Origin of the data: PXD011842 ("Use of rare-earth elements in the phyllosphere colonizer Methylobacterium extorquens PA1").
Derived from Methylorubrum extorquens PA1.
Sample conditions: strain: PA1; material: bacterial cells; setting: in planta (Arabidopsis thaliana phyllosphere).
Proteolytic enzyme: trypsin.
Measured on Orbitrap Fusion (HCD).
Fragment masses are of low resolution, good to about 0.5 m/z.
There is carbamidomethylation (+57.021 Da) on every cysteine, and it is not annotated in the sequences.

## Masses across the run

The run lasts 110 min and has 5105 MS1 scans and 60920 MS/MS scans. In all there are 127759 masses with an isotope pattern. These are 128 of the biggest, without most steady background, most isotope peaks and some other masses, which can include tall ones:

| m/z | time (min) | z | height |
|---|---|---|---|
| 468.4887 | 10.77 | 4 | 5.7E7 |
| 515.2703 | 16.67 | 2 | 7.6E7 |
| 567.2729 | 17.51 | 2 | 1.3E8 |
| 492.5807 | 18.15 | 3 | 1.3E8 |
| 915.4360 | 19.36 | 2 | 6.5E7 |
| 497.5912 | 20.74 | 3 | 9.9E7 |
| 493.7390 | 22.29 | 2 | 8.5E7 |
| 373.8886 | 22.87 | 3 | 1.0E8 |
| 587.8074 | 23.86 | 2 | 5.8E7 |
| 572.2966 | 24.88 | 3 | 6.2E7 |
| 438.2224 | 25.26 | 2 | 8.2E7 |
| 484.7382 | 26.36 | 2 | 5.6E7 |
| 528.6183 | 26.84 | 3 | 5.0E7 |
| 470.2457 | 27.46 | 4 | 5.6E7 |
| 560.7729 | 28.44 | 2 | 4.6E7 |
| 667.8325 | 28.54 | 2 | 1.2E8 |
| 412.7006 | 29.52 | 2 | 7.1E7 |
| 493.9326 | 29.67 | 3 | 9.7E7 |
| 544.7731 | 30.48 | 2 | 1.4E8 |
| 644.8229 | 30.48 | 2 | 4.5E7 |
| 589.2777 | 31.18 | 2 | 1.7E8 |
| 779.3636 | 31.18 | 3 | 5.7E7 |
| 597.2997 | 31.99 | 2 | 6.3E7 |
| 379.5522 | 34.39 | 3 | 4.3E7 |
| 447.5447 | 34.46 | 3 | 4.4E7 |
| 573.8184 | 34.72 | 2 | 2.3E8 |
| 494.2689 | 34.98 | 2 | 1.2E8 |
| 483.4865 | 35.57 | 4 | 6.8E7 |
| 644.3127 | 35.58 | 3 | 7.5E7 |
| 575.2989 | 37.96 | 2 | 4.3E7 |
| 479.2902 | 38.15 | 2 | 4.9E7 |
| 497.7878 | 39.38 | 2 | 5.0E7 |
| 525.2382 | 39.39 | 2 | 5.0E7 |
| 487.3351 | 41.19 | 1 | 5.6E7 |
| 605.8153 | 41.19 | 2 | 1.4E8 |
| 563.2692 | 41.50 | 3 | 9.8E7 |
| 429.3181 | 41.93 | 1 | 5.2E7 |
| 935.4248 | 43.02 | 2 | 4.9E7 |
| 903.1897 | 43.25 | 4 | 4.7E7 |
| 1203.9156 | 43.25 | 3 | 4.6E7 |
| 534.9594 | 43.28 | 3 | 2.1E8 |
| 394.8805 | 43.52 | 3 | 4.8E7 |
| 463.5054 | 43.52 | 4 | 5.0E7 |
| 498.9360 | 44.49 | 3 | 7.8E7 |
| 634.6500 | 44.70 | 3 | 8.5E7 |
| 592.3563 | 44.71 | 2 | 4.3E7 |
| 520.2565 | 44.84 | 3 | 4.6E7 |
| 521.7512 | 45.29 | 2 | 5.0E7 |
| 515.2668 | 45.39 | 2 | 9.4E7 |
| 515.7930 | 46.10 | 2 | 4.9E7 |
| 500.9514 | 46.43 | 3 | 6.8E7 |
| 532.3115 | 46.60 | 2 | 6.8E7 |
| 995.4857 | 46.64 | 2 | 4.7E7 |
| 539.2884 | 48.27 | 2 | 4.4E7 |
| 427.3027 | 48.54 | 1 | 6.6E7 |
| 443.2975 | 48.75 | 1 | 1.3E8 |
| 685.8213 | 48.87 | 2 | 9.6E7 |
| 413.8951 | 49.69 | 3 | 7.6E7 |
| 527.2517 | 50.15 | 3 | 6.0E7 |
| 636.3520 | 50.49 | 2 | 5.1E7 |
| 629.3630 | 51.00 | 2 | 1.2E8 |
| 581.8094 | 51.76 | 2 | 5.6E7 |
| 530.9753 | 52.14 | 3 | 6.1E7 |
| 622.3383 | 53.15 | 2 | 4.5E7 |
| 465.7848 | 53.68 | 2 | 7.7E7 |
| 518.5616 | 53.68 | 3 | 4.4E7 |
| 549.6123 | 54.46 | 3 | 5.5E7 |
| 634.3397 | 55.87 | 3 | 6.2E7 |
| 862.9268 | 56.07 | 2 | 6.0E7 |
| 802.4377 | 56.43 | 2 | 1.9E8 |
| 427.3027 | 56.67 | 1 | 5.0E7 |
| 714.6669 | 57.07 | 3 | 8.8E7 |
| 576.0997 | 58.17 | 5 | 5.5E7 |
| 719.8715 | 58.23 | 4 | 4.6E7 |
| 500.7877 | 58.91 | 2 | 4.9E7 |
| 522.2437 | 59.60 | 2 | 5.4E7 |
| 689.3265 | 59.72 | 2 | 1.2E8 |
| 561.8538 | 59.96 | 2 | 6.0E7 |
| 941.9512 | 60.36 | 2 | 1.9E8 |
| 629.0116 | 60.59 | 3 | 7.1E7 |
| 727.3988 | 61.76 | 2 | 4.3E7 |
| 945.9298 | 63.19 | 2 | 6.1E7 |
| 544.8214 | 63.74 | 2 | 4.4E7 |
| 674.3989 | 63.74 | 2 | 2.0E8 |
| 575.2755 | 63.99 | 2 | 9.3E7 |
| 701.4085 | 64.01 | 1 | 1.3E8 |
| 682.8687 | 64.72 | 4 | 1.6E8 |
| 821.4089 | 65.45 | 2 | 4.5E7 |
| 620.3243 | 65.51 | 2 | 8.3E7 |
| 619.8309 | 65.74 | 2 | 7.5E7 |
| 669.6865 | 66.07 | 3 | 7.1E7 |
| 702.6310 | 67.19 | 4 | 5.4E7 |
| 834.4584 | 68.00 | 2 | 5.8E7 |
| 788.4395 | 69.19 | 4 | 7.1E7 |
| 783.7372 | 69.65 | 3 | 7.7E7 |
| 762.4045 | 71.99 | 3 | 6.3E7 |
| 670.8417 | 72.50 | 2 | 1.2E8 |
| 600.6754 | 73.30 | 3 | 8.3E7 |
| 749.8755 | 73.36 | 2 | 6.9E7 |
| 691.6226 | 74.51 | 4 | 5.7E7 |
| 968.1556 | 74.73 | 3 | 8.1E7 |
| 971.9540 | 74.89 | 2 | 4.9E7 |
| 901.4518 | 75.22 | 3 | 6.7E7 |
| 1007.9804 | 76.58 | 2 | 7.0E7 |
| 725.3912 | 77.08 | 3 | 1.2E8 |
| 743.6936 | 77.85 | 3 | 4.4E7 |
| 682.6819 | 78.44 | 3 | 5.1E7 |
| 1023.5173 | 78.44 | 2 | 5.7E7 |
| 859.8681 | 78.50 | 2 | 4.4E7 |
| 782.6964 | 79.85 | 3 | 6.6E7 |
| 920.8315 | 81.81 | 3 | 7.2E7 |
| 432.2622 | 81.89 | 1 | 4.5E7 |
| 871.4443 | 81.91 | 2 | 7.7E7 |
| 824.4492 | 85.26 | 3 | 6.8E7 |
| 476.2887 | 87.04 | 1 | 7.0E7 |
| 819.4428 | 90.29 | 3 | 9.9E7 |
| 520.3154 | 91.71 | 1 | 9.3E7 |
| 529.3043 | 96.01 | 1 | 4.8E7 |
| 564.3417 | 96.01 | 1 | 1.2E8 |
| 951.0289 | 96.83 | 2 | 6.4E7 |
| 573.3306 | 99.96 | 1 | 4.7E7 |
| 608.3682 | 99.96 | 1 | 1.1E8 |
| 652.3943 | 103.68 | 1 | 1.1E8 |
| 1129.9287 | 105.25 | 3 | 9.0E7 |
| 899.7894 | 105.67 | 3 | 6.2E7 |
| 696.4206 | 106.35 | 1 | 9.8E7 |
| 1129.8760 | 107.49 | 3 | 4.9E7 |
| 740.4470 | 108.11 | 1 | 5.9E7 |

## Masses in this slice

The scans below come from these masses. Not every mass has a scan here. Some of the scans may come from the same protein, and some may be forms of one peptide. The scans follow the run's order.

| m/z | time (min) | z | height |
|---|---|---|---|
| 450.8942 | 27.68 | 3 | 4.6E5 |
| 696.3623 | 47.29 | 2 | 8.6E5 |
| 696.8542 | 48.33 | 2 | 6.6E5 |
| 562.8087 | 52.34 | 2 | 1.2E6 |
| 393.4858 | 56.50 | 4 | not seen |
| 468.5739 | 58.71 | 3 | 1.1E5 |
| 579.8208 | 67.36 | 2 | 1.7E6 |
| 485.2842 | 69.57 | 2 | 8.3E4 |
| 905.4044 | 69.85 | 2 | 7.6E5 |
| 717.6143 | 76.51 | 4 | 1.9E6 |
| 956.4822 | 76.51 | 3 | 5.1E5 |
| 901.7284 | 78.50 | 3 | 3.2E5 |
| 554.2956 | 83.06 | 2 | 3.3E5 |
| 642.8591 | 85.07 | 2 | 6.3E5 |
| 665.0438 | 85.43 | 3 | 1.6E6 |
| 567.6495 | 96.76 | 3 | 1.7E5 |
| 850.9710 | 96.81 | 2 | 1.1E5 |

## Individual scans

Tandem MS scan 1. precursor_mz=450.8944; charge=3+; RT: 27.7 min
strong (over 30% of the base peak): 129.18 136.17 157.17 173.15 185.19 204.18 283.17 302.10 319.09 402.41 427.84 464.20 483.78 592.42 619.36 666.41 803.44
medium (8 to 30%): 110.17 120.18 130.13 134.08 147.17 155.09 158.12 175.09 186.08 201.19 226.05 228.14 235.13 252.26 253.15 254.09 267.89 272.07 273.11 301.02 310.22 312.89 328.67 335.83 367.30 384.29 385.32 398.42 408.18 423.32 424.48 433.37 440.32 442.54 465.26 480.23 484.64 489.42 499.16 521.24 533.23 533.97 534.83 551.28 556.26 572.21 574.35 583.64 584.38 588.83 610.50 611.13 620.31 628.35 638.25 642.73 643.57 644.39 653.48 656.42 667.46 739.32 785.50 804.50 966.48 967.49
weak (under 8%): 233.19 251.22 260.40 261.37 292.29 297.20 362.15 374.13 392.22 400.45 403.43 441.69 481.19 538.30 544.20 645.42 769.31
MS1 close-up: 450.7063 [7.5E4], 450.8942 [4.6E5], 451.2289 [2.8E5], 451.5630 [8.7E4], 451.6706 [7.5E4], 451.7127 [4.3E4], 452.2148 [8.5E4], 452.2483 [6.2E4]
Peaks accounted for:
ion	m/z
y1 +K	147.17
y2 +G	204.18
y4 +PY	464.20
y5 +S	551.28
y6 +D	666.41
y7 +H	803.44
y7²⁺	402.41
y8 +Y	966.48
y8²⁺	483.78
y11²⁺ +ATV	619.36
b2 +IA	185.19
b10²⁺	574.35
y1-H2O	129.18
a2	157.17
y3 or b4-H2O	367.30
y9²⁺ or y5-H2O	533.23
H immonium	110.17
Y immonium	136.17
y7 M+1	804.50
Interpretation: IATVYHDSPYGK
Match confidence: near certain
From: ABC transporter permease (BK022_09145, A0A1S1P1R1, Methylorubrum extorquens)

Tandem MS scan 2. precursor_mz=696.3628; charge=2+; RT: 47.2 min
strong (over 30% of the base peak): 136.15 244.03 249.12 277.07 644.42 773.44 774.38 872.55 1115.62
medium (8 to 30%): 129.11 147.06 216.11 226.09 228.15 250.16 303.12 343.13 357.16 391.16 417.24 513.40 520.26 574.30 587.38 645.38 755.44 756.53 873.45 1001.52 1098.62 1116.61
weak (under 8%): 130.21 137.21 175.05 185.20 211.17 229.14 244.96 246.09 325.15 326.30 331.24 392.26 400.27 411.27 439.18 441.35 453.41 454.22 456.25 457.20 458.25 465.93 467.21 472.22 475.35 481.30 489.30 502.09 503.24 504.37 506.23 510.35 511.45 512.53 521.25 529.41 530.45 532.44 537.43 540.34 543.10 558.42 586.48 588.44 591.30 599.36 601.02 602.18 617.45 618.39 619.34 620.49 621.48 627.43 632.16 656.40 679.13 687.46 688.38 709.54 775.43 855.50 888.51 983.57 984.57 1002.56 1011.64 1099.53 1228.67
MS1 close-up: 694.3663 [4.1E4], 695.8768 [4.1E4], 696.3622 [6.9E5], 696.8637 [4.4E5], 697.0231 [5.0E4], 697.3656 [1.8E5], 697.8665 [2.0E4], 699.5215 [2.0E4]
Peaks accounted for:
ion	m/z
y1 +K	147.06
y3 +GV	303.12
y4 +N	417.24
y5 +I	530.45
y6 +G	587.38
y7 +G	644.42
y8 +E	773.44
y9 +V	872.55
y10 +E	1001.52
y11 +N	1115.62
b2 +YL	277.07
b3 +N	391.16
b4 +E	520.26
b5 +V	619.34
y1-H2O	129.11
y2-H2O	228.15
y4-NH3	400.27
y5-NH3	513.40
y7-NH3	627.43
y8-H2O	755.44
y9-NH3	855.50
y10-H2O	983.57
y11-NH3	1098.62
b4-NH3	503.24
a2	249.12
a5	591.30
b3 M+1	392.26
b4 M+1	521.25
y6 M+1	588.44
y7 M+1	645.38
y8-H2O M+1	756.53
y8 M+1	774.38
y9 M+1	873.45
y10 M+1	1002.56
y11-NH3 M+1	1099.53
y11 M+1	1116.61
Interpretation: YLNEVEGGINGVK
Match confidence: near certain
From: ABC transporter permease (BK022_09145, A0A1S1P1R1, Methylorubrum extorquens)

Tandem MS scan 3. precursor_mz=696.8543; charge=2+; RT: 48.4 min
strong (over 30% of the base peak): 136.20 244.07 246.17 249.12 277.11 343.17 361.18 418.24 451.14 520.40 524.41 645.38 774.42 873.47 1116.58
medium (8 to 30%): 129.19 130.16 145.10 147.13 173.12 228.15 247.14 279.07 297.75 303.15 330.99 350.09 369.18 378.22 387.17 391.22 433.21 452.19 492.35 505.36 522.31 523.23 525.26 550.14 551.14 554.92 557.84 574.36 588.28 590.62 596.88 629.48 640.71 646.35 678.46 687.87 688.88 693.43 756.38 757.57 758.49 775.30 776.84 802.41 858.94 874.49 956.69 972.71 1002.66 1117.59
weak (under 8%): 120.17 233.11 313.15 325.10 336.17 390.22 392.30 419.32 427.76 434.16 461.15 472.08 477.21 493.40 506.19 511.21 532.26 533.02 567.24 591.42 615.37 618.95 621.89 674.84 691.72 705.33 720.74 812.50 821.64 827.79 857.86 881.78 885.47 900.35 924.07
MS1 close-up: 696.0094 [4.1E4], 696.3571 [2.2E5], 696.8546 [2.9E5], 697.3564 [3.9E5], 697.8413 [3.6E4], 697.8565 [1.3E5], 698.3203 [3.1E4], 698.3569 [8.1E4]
Against scan 2, this peptide measures about 0.98 Da heavier. Shared peaks include that scan's b2, b3, b4, y1 and y3.
Peaks accounted for:
ion	m/z
y1 +K	147.13
y2 +V	246.17
y3 +G	303.15
y4 +N[+0.9840]	418.24
y6 +GI	588.28
y7 +G	645.38
y8 +E	774.42
y9 +V	873.47
y10 +E	1002.66
y11 +N	1116.58
y12²⁺ +L	615.37
b2 +YL	277.11
b3 +N	391.22
b4 +E	520.40
y1-H2O	129.19
y2-H2O	228.15
y8-H2O	756.38
a2	249.12
a4	492.35
prec-H2O²⁺	687.87
b3 M+1	392.30
y4 M+1	419.32
y7 M+1	646.35
y8-H2O M+1	757.57
y8 M+1	775.30
y9 M+1	874.49
y11 M+1	1117.59
Interpretation: YLNEVEGGIN[+0.9840]GVK
Match confidence: near certain
From: ABC transporter permease (BK022_09145, A0A1S1P1R1, Methylorubrum extorquens)

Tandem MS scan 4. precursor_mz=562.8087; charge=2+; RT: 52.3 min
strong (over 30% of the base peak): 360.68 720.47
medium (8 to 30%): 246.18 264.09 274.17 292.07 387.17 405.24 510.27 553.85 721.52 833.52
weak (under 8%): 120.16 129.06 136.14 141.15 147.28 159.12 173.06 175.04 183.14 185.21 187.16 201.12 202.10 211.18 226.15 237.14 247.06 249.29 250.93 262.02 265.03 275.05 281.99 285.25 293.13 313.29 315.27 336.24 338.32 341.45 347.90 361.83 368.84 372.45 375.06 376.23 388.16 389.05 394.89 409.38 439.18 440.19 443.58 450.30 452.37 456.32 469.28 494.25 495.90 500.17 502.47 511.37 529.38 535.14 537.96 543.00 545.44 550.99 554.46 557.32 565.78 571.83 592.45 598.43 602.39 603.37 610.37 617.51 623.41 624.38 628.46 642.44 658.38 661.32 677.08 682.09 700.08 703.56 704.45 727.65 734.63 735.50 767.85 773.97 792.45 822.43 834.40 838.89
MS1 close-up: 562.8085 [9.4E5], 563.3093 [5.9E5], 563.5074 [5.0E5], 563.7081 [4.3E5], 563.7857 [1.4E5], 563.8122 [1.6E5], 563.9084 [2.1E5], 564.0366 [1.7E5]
Peaks accounted for:
ion	m/z
y3 +TYR	439.18
y4 +A	510.27
y5 +L	623.41
y6 +P	720.47
y6²⁺	360.68
y7 +I	833.52
b2 +QY	292.07
b3 +I	405.24
b2-H2O	274.17
b3-H2O	387.17
b5-NH3	598.43
a2	264.09
prec-H2O²⁺	553.85
Y immonium	136.14
y4 M+1	511.37
y5 M+1	624.38
y6 M+1	721.52
y7 M+1	834.40
Interpretation: QYIPLATYR
Match confidence: near certain
From: ABC transporter permease (BK022_09145, A0A1S1P1R1, Methylorubrum extorquens)

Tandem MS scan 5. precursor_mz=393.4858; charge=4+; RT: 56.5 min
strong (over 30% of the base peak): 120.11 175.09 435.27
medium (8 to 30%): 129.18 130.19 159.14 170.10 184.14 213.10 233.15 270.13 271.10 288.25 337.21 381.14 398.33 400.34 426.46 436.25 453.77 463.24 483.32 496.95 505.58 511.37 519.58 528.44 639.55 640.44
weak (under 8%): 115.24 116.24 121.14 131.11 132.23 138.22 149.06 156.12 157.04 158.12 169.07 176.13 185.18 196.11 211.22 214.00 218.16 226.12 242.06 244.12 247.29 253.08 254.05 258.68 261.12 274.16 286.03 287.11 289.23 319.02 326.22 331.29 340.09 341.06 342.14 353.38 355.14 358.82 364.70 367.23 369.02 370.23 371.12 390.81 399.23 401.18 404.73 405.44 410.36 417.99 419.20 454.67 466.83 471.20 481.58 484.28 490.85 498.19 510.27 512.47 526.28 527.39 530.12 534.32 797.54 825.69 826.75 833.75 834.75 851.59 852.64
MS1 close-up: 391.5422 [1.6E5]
Peaks accounted for:
ion	m/z
y1 +R	175.09
y2 +L	288.25
y3 +F	435.27
y4 +V	534.32
b2 +IR	270.13
b3 +Q	398.33
b4 +I	511.37
b5 +K	639.55
b7 +PD	851.59
b7²⁺	426.46
b8²⁺ +W	519.58
a4	483.32
F immonium	120.11
W immonium	159.14
y3 M+1	436.25
b4 M+1	512.47
b5 M+1	640.44
b7 M+1	852.64
Interpretation: IRQIKPDWVFLR
Match confidence: near certain
From: ABC transporter permease (BK022_09145, A0A1S1P1R1, Methylorubrum extorquens)

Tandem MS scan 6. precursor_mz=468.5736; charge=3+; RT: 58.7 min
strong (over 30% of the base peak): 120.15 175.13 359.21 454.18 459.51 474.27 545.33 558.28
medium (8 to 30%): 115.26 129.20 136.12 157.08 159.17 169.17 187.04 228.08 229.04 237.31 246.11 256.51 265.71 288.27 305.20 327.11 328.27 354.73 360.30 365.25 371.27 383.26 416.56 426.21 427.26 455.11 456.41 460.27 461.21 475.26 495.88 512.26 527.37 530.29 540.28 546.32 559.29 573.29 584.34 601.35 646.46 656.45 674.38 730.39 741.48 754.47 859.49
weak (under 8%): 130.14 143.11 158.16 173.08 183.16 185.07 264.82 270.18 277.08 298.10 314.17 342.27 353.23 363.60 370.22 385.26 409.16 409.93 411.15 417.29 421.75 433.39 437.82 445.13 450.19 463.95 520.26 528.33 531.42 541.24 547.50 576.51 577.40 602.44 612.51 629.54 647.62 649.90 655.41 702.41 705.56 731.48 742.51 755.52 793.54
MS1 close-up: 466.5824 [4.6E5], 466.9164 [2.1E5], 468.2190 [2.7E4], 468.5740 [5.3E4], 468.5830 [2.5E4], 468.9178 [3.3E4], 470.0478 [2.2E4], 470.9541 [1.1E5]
Peaks accounted for:
ion	m/z
y1 +R	175.13
y2 +A	246.11
y3 +L	359.21
y4 +W	545.33
y5 +E	674.38
y8²⁺ +EFE	540.28
b4	454.18
b5 +F	601.35
b6 +E	730.39
b7 +E	859.49
y1-H2O	157.08
y3-NH3	342.27
a1	129.20
a4	426.21
F immonium	120.15
W immonium	159.17
y3 M+1	360.30
b4 M+1	455.11
y4 M+1	546.32
b5 M+1	602.44
b6 M+1	731.48
Interpretation: RAPEFEEWLAR
Match confidence: near certain
From: Ethanolamine ammonia-lyase large subunit (eutB, A0AAX3WPA8, Methylorubrum extorquens)

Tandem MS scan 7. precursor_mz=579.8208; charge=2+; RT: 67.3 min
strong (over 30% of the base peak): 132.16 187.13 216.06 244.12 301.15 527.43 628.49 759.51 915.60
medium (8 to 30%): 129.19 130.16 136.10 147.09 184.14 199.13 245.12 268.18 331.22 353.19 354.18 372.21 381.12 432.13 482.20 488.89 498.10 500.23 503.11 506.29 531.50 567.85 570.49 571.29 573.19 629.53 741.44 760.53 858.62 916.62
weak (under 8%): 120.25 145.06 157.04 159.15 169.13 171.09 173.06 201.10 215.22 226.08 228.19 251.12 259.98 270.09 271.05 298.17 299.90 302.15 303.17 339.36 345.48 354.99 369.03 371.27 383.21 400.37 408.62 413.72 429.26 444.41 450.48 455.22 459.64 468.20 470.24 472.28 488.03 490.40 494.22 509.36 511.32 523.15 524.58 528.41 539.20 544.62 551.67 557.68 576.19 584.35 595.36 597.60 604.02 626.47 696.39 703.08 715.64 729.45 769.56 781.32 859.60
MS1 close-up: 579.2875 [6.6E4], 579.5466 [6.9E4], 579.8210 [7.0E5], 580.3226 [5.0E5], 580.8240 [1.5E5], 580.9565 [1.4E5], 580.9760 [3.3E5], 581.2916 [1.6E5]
Peaks accounted for:
ion	m/z
y1 +K	147.09
y3 +AI	331.22
y5 +PV	527.43
y6 +T	628.49
y7 +M	759.51
y8 +V	858.62
y9 +G	915.60
b2 +GW	244.12
b3 +G	301.15
b4 +V	400.37
b7 +MTP	729.45
y1-H2O	129.19
y1-NH3	130.16
y7-H2O	741.44
b2-H2O	226.08
a2	216.06
a4	372.21
W immonium	159.15
y5 M+1	528.41
y6 M+1	629.53
y7 M+1	760.53
y8 M+1	859.60
y9 M+1	916.62
Interpretation: GWGVMTPVAIK
Match confidence: near certain
From: ABC transporter permease (BK022_09145, A0A1S1P1R1, Methylorubrum extorquens)

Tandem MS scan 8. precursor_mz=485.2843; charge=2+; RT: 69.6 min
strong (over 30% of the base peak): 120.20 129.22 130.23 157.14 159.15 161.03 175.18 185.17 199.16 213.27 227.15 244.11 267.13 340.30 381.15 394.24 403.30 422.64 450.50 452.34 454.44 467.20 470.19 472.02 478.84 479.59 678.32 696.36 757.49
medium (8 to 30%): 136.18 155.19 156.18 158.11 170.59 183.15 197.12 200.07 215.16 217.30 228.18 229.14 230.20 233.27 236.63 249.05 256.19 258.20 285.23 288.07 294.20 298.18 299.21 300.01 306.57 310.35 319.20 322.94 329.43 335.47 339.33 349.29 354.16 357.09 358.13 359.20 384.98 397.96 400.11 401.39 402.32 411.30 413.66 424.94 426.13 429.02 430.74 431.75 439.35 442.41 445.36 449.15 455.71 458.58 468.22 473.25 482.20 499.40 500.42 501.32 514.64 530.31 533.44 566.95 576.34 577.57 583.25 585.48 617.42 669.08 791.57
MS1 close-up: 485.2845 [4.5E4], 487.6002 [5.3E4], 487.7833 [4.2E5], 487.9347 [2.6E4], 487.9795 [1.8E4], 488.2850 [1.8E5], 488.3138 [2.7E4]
Peaks accounted for:
ion	m/z
y2 +AA	161.03
y4 +EL	403.30
y5 +P	500.42
b2 +LL	227.15
b5 +TAA	470.19
b7 +PE	696.36
b4-H2O	381.15
a2	199.16
Interpretation: LLTAAPELAA
Match confidence: near certain
From: Ethanolamine ammonia-lyase large subunit (eutB, A0AAX3WPA8, Methylorubrum extorquens)

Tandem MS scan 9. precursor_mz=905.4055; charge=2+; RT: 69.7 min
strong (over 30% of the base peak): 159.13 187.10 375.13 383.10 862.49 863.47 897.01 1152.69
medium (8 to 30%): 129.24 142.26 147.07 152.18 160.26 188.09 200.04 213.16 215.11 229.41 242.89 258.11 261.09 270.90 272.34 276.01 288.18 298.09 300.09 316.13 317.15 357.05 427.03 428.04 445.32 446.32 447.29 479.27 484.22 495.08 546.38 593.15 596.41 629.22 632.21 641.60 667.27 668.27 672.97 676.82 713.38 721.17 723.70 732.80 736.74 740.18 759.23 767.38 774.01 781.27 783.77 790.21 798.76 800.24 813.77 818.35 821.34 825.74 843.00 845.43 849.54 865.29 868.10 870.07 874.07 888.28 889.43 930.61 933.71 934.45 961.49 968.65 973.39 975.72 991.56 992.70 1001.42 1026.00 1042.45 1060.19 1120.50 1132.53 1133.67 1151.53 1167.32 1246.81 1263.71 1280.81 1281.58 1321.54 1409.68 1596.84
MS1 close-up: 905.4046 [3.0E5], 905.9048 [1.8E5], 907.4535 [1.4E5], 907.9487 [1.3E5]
Peaks accounted for:
ion	m/z
y1 +K	147.07
y2 +E	276.01
y3 +V	375.13
y4 +A	446.32
y5 +W	632.21
y7 +TE	862.49
y8 +E	991.56
y9 +C	1151.53
y11 +EE	1409.68
b2 +LT	215.11
y2-H2O	258.11
y7-NH3	845.43
b3-H2O	383.10
a2	187.10
W immonium	159.13
y7 M+1	863.47
Interpretation: LTWEECETEWAVEK
Match confidence: near certain
From: ABC transporter permease (BK022_09145, A0A1S1P1R1, Methylorubrum extorquens)

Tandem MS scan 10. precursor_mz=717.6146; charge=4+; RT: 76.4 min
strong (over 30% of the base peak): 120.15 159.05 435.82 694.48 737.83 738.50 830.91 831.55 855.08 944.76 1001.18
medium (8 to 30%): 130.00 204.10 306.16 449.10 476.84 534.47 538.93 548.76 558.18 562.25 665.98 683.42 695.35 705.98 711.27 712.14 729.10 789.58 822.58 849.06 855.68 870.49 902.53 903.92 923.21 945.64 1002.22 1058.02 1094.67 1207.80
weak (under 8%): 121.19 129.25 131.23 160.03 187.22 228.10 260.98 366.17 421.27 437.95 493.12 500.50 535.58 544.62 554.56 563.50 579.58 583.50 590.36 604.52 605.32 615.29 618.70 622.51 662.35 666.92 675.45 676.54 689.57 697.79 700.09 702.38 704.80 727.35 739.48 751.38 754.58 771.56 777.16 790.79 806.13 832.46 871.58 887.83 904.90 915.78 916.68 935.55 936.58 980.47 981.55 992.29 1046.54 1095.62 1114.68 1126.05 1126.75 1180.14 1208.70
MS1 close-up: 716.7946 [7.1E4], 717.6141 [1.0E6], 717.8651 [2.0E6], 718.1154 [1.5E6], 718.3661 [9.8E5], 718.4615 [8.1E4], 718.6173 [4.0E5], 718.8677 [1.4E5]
Peaks accounted for:
ion	m/z
y2 +GK	204.10
y7	615.29
y8 +R	771.56
y9 +V	870.49
y9²⁺	435.82
y11 +ED	1114.68
y13²⁺ +SE	665.98
y14²⁺ +G	694.48
y15²⁺ +S	737.83
y16²⁺ +W	830.91
y19²⁺ +GGI	944.76
y20²⁺ +I	1001.18
y21²⁺ +I	1058.02
y22²⁺ +H	1126.05
y23³⁺ +D	789.58
y25³⁺ +PV	855.08
y26³⁺ +F	903.92
b3 +TGF	306.16
b9	980.47
b11 +GG	1094.67
b12 +I	1207.80
y1-NH3	130.00
F immonium	120.15
y9 M+1	871.58
b11 M+1	1095.62
b12 M+1	1208.70
Interpretation: TGFPVDHIIGGIWSGSEEDVRPAGSVGK
Match confidence: near certain
From: ABC transporter permease (BK022_09145, A0A1S1P1R1, Methylorubrum extorquens)

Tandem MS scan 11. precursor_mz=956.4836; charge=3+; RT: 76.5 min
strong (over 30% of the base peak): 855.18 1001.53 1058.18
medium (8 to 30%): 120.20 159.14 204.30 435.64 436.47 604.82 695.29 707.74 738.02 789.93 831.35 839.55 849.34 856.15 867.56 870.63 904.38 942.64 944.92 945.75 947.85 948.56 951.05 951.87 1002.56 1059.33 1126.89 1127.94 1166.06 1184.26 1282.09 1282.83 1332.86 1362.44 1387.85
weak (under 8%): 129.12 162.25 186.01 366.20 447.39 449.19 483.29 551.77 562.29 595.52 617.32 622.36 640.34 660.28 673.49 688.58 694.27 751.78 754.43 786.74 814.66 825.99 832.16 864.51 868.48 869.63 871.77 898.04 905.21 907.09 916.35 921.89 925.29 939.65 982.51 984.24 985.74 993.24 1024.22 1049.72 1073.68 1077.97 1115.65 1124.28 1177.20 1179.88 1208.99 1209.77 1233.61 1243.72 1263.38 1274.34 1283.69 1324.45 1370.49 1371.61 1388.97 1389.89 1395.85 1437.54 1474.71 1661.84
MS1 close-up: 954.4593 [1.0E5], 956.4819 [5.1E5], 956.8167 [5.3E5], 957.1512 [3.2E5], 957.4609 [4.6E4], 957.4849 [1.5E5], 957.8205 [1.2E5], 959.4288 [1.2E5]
Same neutral mass as scan 10, at another charge and at about the same time. Shared peaks include scan 10's y2, y9, y15²⁺, y16²⁺, y19²⁺ and y25³⁺.
Peaks accounted for:
ion	m/z
y2 +GK	204.30
y5 +GSV	447.39
y9	870.63
y10 +D	985.74
y12 +EE	1243.72
y14 +GS	1387.85
y15 +S	1474.71
y15²⁺	738.02
y16²⁺ +W	831.35
y19²⁺ +GGI	944.92
y25²⁺	1282.09
y25³⁺	855.18
b6	617.32
b7 +H	754.43
b8 +I	867.56
b12²⁺	604.82
b26²⁺	1332.86
a8	839.55
F immonium	120.20
b8 M+1	868.48
y9 M+1	871.77
y14 M+1	1388.97
Interpretation: TGFPVDHIIGGIWSGSEEDVRPAGSVGK
Match confidence: near certain
From: ABC transporter permease (BK022_09145, A0A1S1P1R1, Methylorubrum extorquens)

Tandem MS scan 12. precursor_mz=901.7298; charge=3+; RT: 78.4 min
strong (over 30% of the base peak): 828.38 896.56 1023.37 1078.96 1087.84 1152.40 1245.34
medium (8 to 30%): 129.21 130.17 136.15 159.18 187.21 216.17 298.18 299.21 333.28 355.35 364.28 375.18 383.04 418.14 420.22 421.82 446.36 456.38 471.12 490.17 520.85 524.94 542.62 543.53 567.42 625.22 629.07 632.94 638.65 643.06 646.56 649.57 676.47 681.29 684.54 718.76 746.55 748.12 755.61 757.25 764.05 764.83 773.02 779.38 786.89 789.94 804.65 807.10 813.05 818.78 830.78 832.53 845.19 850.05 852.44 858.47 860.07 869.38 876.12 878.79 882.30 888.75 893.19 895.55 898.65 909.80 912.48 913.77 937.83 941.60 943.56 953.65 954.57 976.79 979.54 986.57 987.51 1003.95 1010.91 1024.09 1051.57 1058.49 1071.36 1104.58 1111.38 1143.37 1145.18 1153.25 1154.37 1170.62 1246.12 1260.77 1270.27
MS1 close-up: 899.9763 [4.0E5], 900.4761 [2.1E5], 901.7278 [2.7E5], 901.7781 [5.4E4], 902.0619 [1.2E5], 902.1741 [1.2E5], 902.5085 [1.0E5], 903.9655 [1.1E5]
Peaks accounted for:
ion	m/z
y7	912.48
y13²⁺	828.38
y16²⁺ +CET	1023.37
y17²⁺ +E	1087.84
y18²⁺ +E	1152.40
y19²⁺ +W	1245.34
b13²⁺	832.53
b14²⁺ +K	896.56
a2	187.21
Y immonium	136.15
W immonium	159.18
Interpretation: LTWEECETEWAVEKGVECYER
Match confidence: very likely
From: ABC transporter permease (BK022_09145, A0A1S1P1R1, Methylorubrum extorquens)

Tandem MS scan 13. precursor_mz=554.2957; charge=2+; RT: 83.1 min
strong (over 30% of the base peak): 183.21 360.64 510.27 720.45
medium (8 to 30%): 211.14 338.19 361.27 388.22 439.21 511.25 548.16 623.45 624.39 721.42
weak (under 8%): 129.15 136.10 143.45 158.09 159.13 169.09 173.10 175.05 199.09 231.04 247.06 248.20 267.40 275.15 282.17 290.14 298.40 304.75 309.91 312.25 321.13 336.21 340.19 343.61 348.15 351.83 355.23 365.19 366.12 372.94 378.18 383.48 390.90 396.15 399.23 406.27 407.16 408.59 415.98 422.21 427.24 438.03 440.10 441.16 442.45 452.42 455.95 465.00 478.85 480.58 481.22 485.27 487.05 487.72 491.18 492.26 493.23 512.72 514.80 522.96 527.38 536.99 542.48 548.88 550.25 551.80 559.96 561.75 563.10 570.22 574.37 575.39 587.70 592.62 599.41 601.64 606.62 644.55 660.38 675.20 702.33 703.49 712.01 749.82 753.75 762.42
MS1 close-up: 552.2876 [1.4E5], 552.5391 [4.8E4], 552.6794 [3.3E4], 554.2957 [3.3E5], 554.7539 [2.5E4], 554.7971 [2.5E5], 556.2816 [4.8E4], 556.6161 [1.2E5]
Against scan 4, the neutral mass is about 17.03 Da lighter. Shared peaks include scan 4's y3, y4, y5, y6 and y6²⁺. Moved by the same mass: that scan's b2 to 275.15, b3 to 388.22.
Peaks accounted for:
ion	m/z
y1 +R	175.05
y2 +Y	338.19
y3 +T	439.21
y4 +A	510.27
y5 +L	623.45
y6 +P	720.45
y6²⁺	360.64
b2 +[-17.0265]-QY	275.15
b3 +I	388.22
b4 +P	485.27
y1-NH3	158.09
y2-NH3	321.13
y3-NH3	422.21
y4-H2O	492.26
Y immonium	136.10
y3 M+1	440.10
y4 M+1	511.25
y5 M+1	624.39
y6 M+1	721.42
Interpretation: [-17.0265]-QYIPLATYR
Match confidence: near certain
From: ABC transporter permease (BK022_09145, A0A1S1P1R1, Methylorubrum extorquens)

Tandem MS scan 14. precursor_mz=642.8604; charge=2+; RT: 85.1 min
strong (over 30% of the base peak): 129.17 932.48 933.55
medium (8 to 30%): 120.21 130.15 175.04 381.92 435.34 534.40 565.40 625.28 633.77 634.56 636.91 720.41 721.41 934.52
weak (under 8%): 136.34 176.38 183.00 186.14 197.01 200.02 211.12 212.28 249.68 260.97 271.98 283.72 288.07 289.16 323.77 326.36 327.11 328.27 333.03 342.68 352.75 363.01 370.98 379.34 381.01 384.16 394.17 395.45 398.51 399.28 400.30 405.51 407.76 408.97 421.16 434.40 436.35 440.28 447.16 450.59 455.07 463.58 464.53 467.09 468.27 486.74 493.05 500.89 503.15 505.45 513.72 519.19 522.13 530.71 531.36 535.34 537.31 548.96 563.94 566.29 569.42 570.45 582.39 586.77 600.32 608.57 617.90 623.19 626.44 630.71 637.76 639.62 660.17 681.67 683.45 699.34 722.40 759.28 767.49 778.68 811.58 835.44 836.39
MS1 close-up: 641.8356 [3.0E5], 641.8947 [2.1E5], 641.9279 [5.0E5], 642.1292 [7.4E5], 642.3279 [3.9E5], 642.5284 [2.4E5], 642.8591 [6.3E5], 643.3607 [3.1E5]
Against scan 5, this peptide measures about 286.21 Da lighter. Shared peaks include scan 5's y1, y3 and y4. Shifted by that mass: scan 5's b7 to 565.40 (b5 here).
Peaks accounted for:
ion	m/z
y1 +R	175.04
y3 +FL	435.34
y4 +V	534.40
y5 +W	720.41
y6 +D	835.44
y7 +P	932.48
b5	565.40
prec-H2O²⁺	633.77
F immonium	120.21
Interpretation: [-17.0265]-QIKPDWVFLR
Match confidence: near certain
From: ABC transporter permease (BK022_09145, A0A1S1P1R1, Methylorubrum extorquens)

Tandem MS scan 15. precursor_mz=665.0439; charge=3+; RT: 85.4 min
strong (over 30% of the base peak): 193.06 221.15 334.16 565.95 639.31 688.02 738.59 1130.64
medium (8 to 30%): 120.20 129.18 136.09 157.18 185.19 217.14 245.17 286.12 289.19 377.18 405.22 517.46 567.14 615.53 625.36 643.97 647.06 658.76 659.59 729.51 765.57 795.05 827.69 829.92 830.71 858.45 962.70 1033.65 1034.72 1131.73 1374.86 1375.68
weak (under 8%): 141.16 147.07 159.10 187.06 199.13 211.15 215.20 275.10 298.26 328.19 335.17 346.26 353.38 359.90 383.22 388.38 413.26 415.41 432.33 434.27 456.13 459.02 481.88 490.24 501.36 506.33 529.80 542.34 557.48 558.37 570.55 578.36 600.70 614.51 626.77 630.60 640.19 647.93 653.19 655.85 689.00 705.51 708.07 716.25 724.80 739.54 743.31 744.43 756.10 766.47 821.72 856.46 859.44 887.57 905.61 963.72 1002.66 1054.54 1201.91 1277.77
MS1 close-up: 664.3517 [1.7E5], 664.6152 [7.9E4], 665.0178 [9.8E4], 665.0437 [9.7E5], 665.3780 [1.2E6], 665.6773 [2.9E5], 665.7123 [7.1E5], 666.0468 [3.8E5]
Peaks accounted for:
ion	m/z
y1 +K	147.07
y3 +LK	388.38
y4 +I	501.36
y5 +G	558.37
y6 +F	705.51
y8 +AE	905.61
y9 +G	962.70
y9²⁺	481.88
y10 +A	1033.65
y10²⁺	517.46
y11 +P	1130.64
y11²⁺	565.95
y12 +F	1277.77
y12²⁺	639.31
y13 +P	1374.86
y13²⁺	688.02
y14²⁺ +T	738.59
y15²⁺ +I	795.05
y16²⁺ +A	830.71
b2 +GY	221.15
b3 +L	334.16
b4 +A	405.22
y14-H2O²⁺	729.51
a2	193.06
F immonium	120.20
Y immonium	136.09
y9 M+1	963.72
y11 M+1	1131.73
y13 M+1	1375.68
Interpretation: GYLAITPFPAGAEFGILKK
Match confidence: near certain
From: ABC transporter permease (BK022_09145, A0A1S1P1R1, Methylorubrum extorquens)

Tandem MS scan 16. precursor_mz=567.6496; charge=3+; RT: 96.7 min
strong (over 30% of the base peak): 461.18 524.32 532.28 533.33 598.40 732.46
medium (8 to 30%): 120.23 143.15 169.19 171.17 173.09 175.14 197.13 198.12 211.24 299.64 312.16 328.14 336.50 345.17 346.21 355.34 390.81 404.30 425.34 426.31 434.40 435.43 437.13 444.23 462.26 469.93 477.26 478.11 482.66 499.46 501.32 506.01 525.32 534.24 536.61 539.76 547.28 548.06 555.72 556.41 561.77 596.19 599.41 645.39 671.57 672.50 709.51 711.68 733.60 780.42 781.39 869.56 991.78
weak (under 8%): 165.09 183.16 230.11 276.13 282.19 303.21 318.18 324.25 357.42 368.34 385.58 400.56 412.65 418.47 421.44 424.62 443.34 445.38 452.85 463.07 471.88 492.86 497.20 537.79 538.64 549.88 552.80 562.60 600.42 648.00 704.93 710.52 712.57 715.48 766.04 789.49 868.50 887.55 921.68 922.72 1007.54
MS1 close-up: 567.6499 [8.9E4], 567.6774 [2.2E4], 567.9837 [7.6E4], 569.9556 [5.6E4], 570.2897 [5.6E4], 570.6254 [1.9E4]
Peaks accounted for:
ion	m/z
y1 +R	175.14
y2 +Q	303.21
y3 +T	404.30
y4 +G	461.18
y5 +A	532.28
y6 +I	645.39
y7 +S	732.46
y9 +FQ	1007.54
y14²⁺	766.04
b2 +GL	171.17
y4-H2O	443.34
y4-NH3	444.23
a2	143.15
prec-H2O³⁺	561.77
F immonium	120.23
y4 M+1	462.26
y5 M+1	533.33
y7 M+1	733.60
Interpretation: GLPVDLVFQSIAGTQR
Match confidence: near certain
From: Ethanolamine ammonia-lyase large subunit (eutB, A0AAX3WPA8, Methylorubrum extorquens)

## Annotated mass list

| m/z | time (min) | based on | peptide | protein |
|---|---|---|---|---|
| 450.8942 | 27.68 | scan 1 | IATVYHDSPYGK | ABC transporter permease (A0A1S1P1R1) |
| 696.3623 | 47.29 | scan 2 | YLNEVEGGINGVK | ABC transporter permease (A0A1S1P1R1) |
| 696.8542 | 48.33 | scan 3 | YLNEVEGGIN[+0.9840]GVK | ABC transporter permease (A0A1S1P1R1) |
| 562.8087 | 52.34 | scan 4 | QYIPLATYR | ABC transporter permease (A0A1S1P1R1) |
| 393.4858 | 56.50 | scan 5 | IRQIKPDWVFLR | ABC transporter permease (A0A1S1P1R1) |
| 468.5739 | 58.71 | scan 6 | RAPEFEEWLAR | eutB |
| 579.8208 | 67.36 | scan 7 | GWGVMTPVAIK | ABC transporter permease (A0A1S1P1R1) |
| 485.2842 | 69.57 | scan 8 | LLTAAPELAA | eutB |
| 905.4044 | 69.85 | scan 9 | LTWEECETEWAVEK | ABC transporter permease (A0A1S1P1R1) |
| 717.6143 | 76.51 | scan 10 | TGFPVDHIIGGIWSGSEEDVRPAGSVGK | ABC transporter permease (A0A1S1P1R1) |
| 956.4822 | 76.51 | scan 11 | TGFPVDHIIGGIWSGSEEDVRPAGSVGK | ABC transporter permease (A0A1S1P1R1) |
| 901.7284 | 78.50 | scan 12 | LTWEECETEWAVEKGVECYER | ABC transporter permease (A0A1S1P1R1) |
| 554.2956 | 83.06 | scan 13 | [-17.0265]-QYIPLATYR | ABC transporter permease (A0A1S1P1R1) |
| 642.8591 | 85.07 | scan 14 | [-17.0265]-QIKPDWVFLR | ABC transporter permease (A0A1S1P1R1) |
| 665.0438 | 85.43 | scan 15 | GYLAITPFPAGAEFGILKK | ABC transporter permease (A0A1S1P1R1) |
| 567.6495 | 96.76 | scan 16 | GLPVDLVFQSIAGTQR | eutB |
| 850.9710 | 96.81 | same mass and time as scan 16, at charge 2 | GLPVDLVFQSIAGTQR | eutB |

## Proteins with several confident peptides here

- Scans 1, 2, 3, 4, 5, 7, 9, 10, 11, 12, 13, 14 and 15: 10 peptides of ABC transporter permease (BK022_09145, A0A1S1P1R1, Methylorubrum extorquens). These scans cover residues 39-47, 68-101, 188-199, 235-257 and 262-308 of its 457 residues.
- Scans 6, 8 and 16: 3 peptides of Ethanolamine ammonia-lyase large subunit (eutB, A0AAX3WPA8, Methylorubrum extorquens). These scans cover residues 236-251, 422-432 and 451-460 of its 460 residues.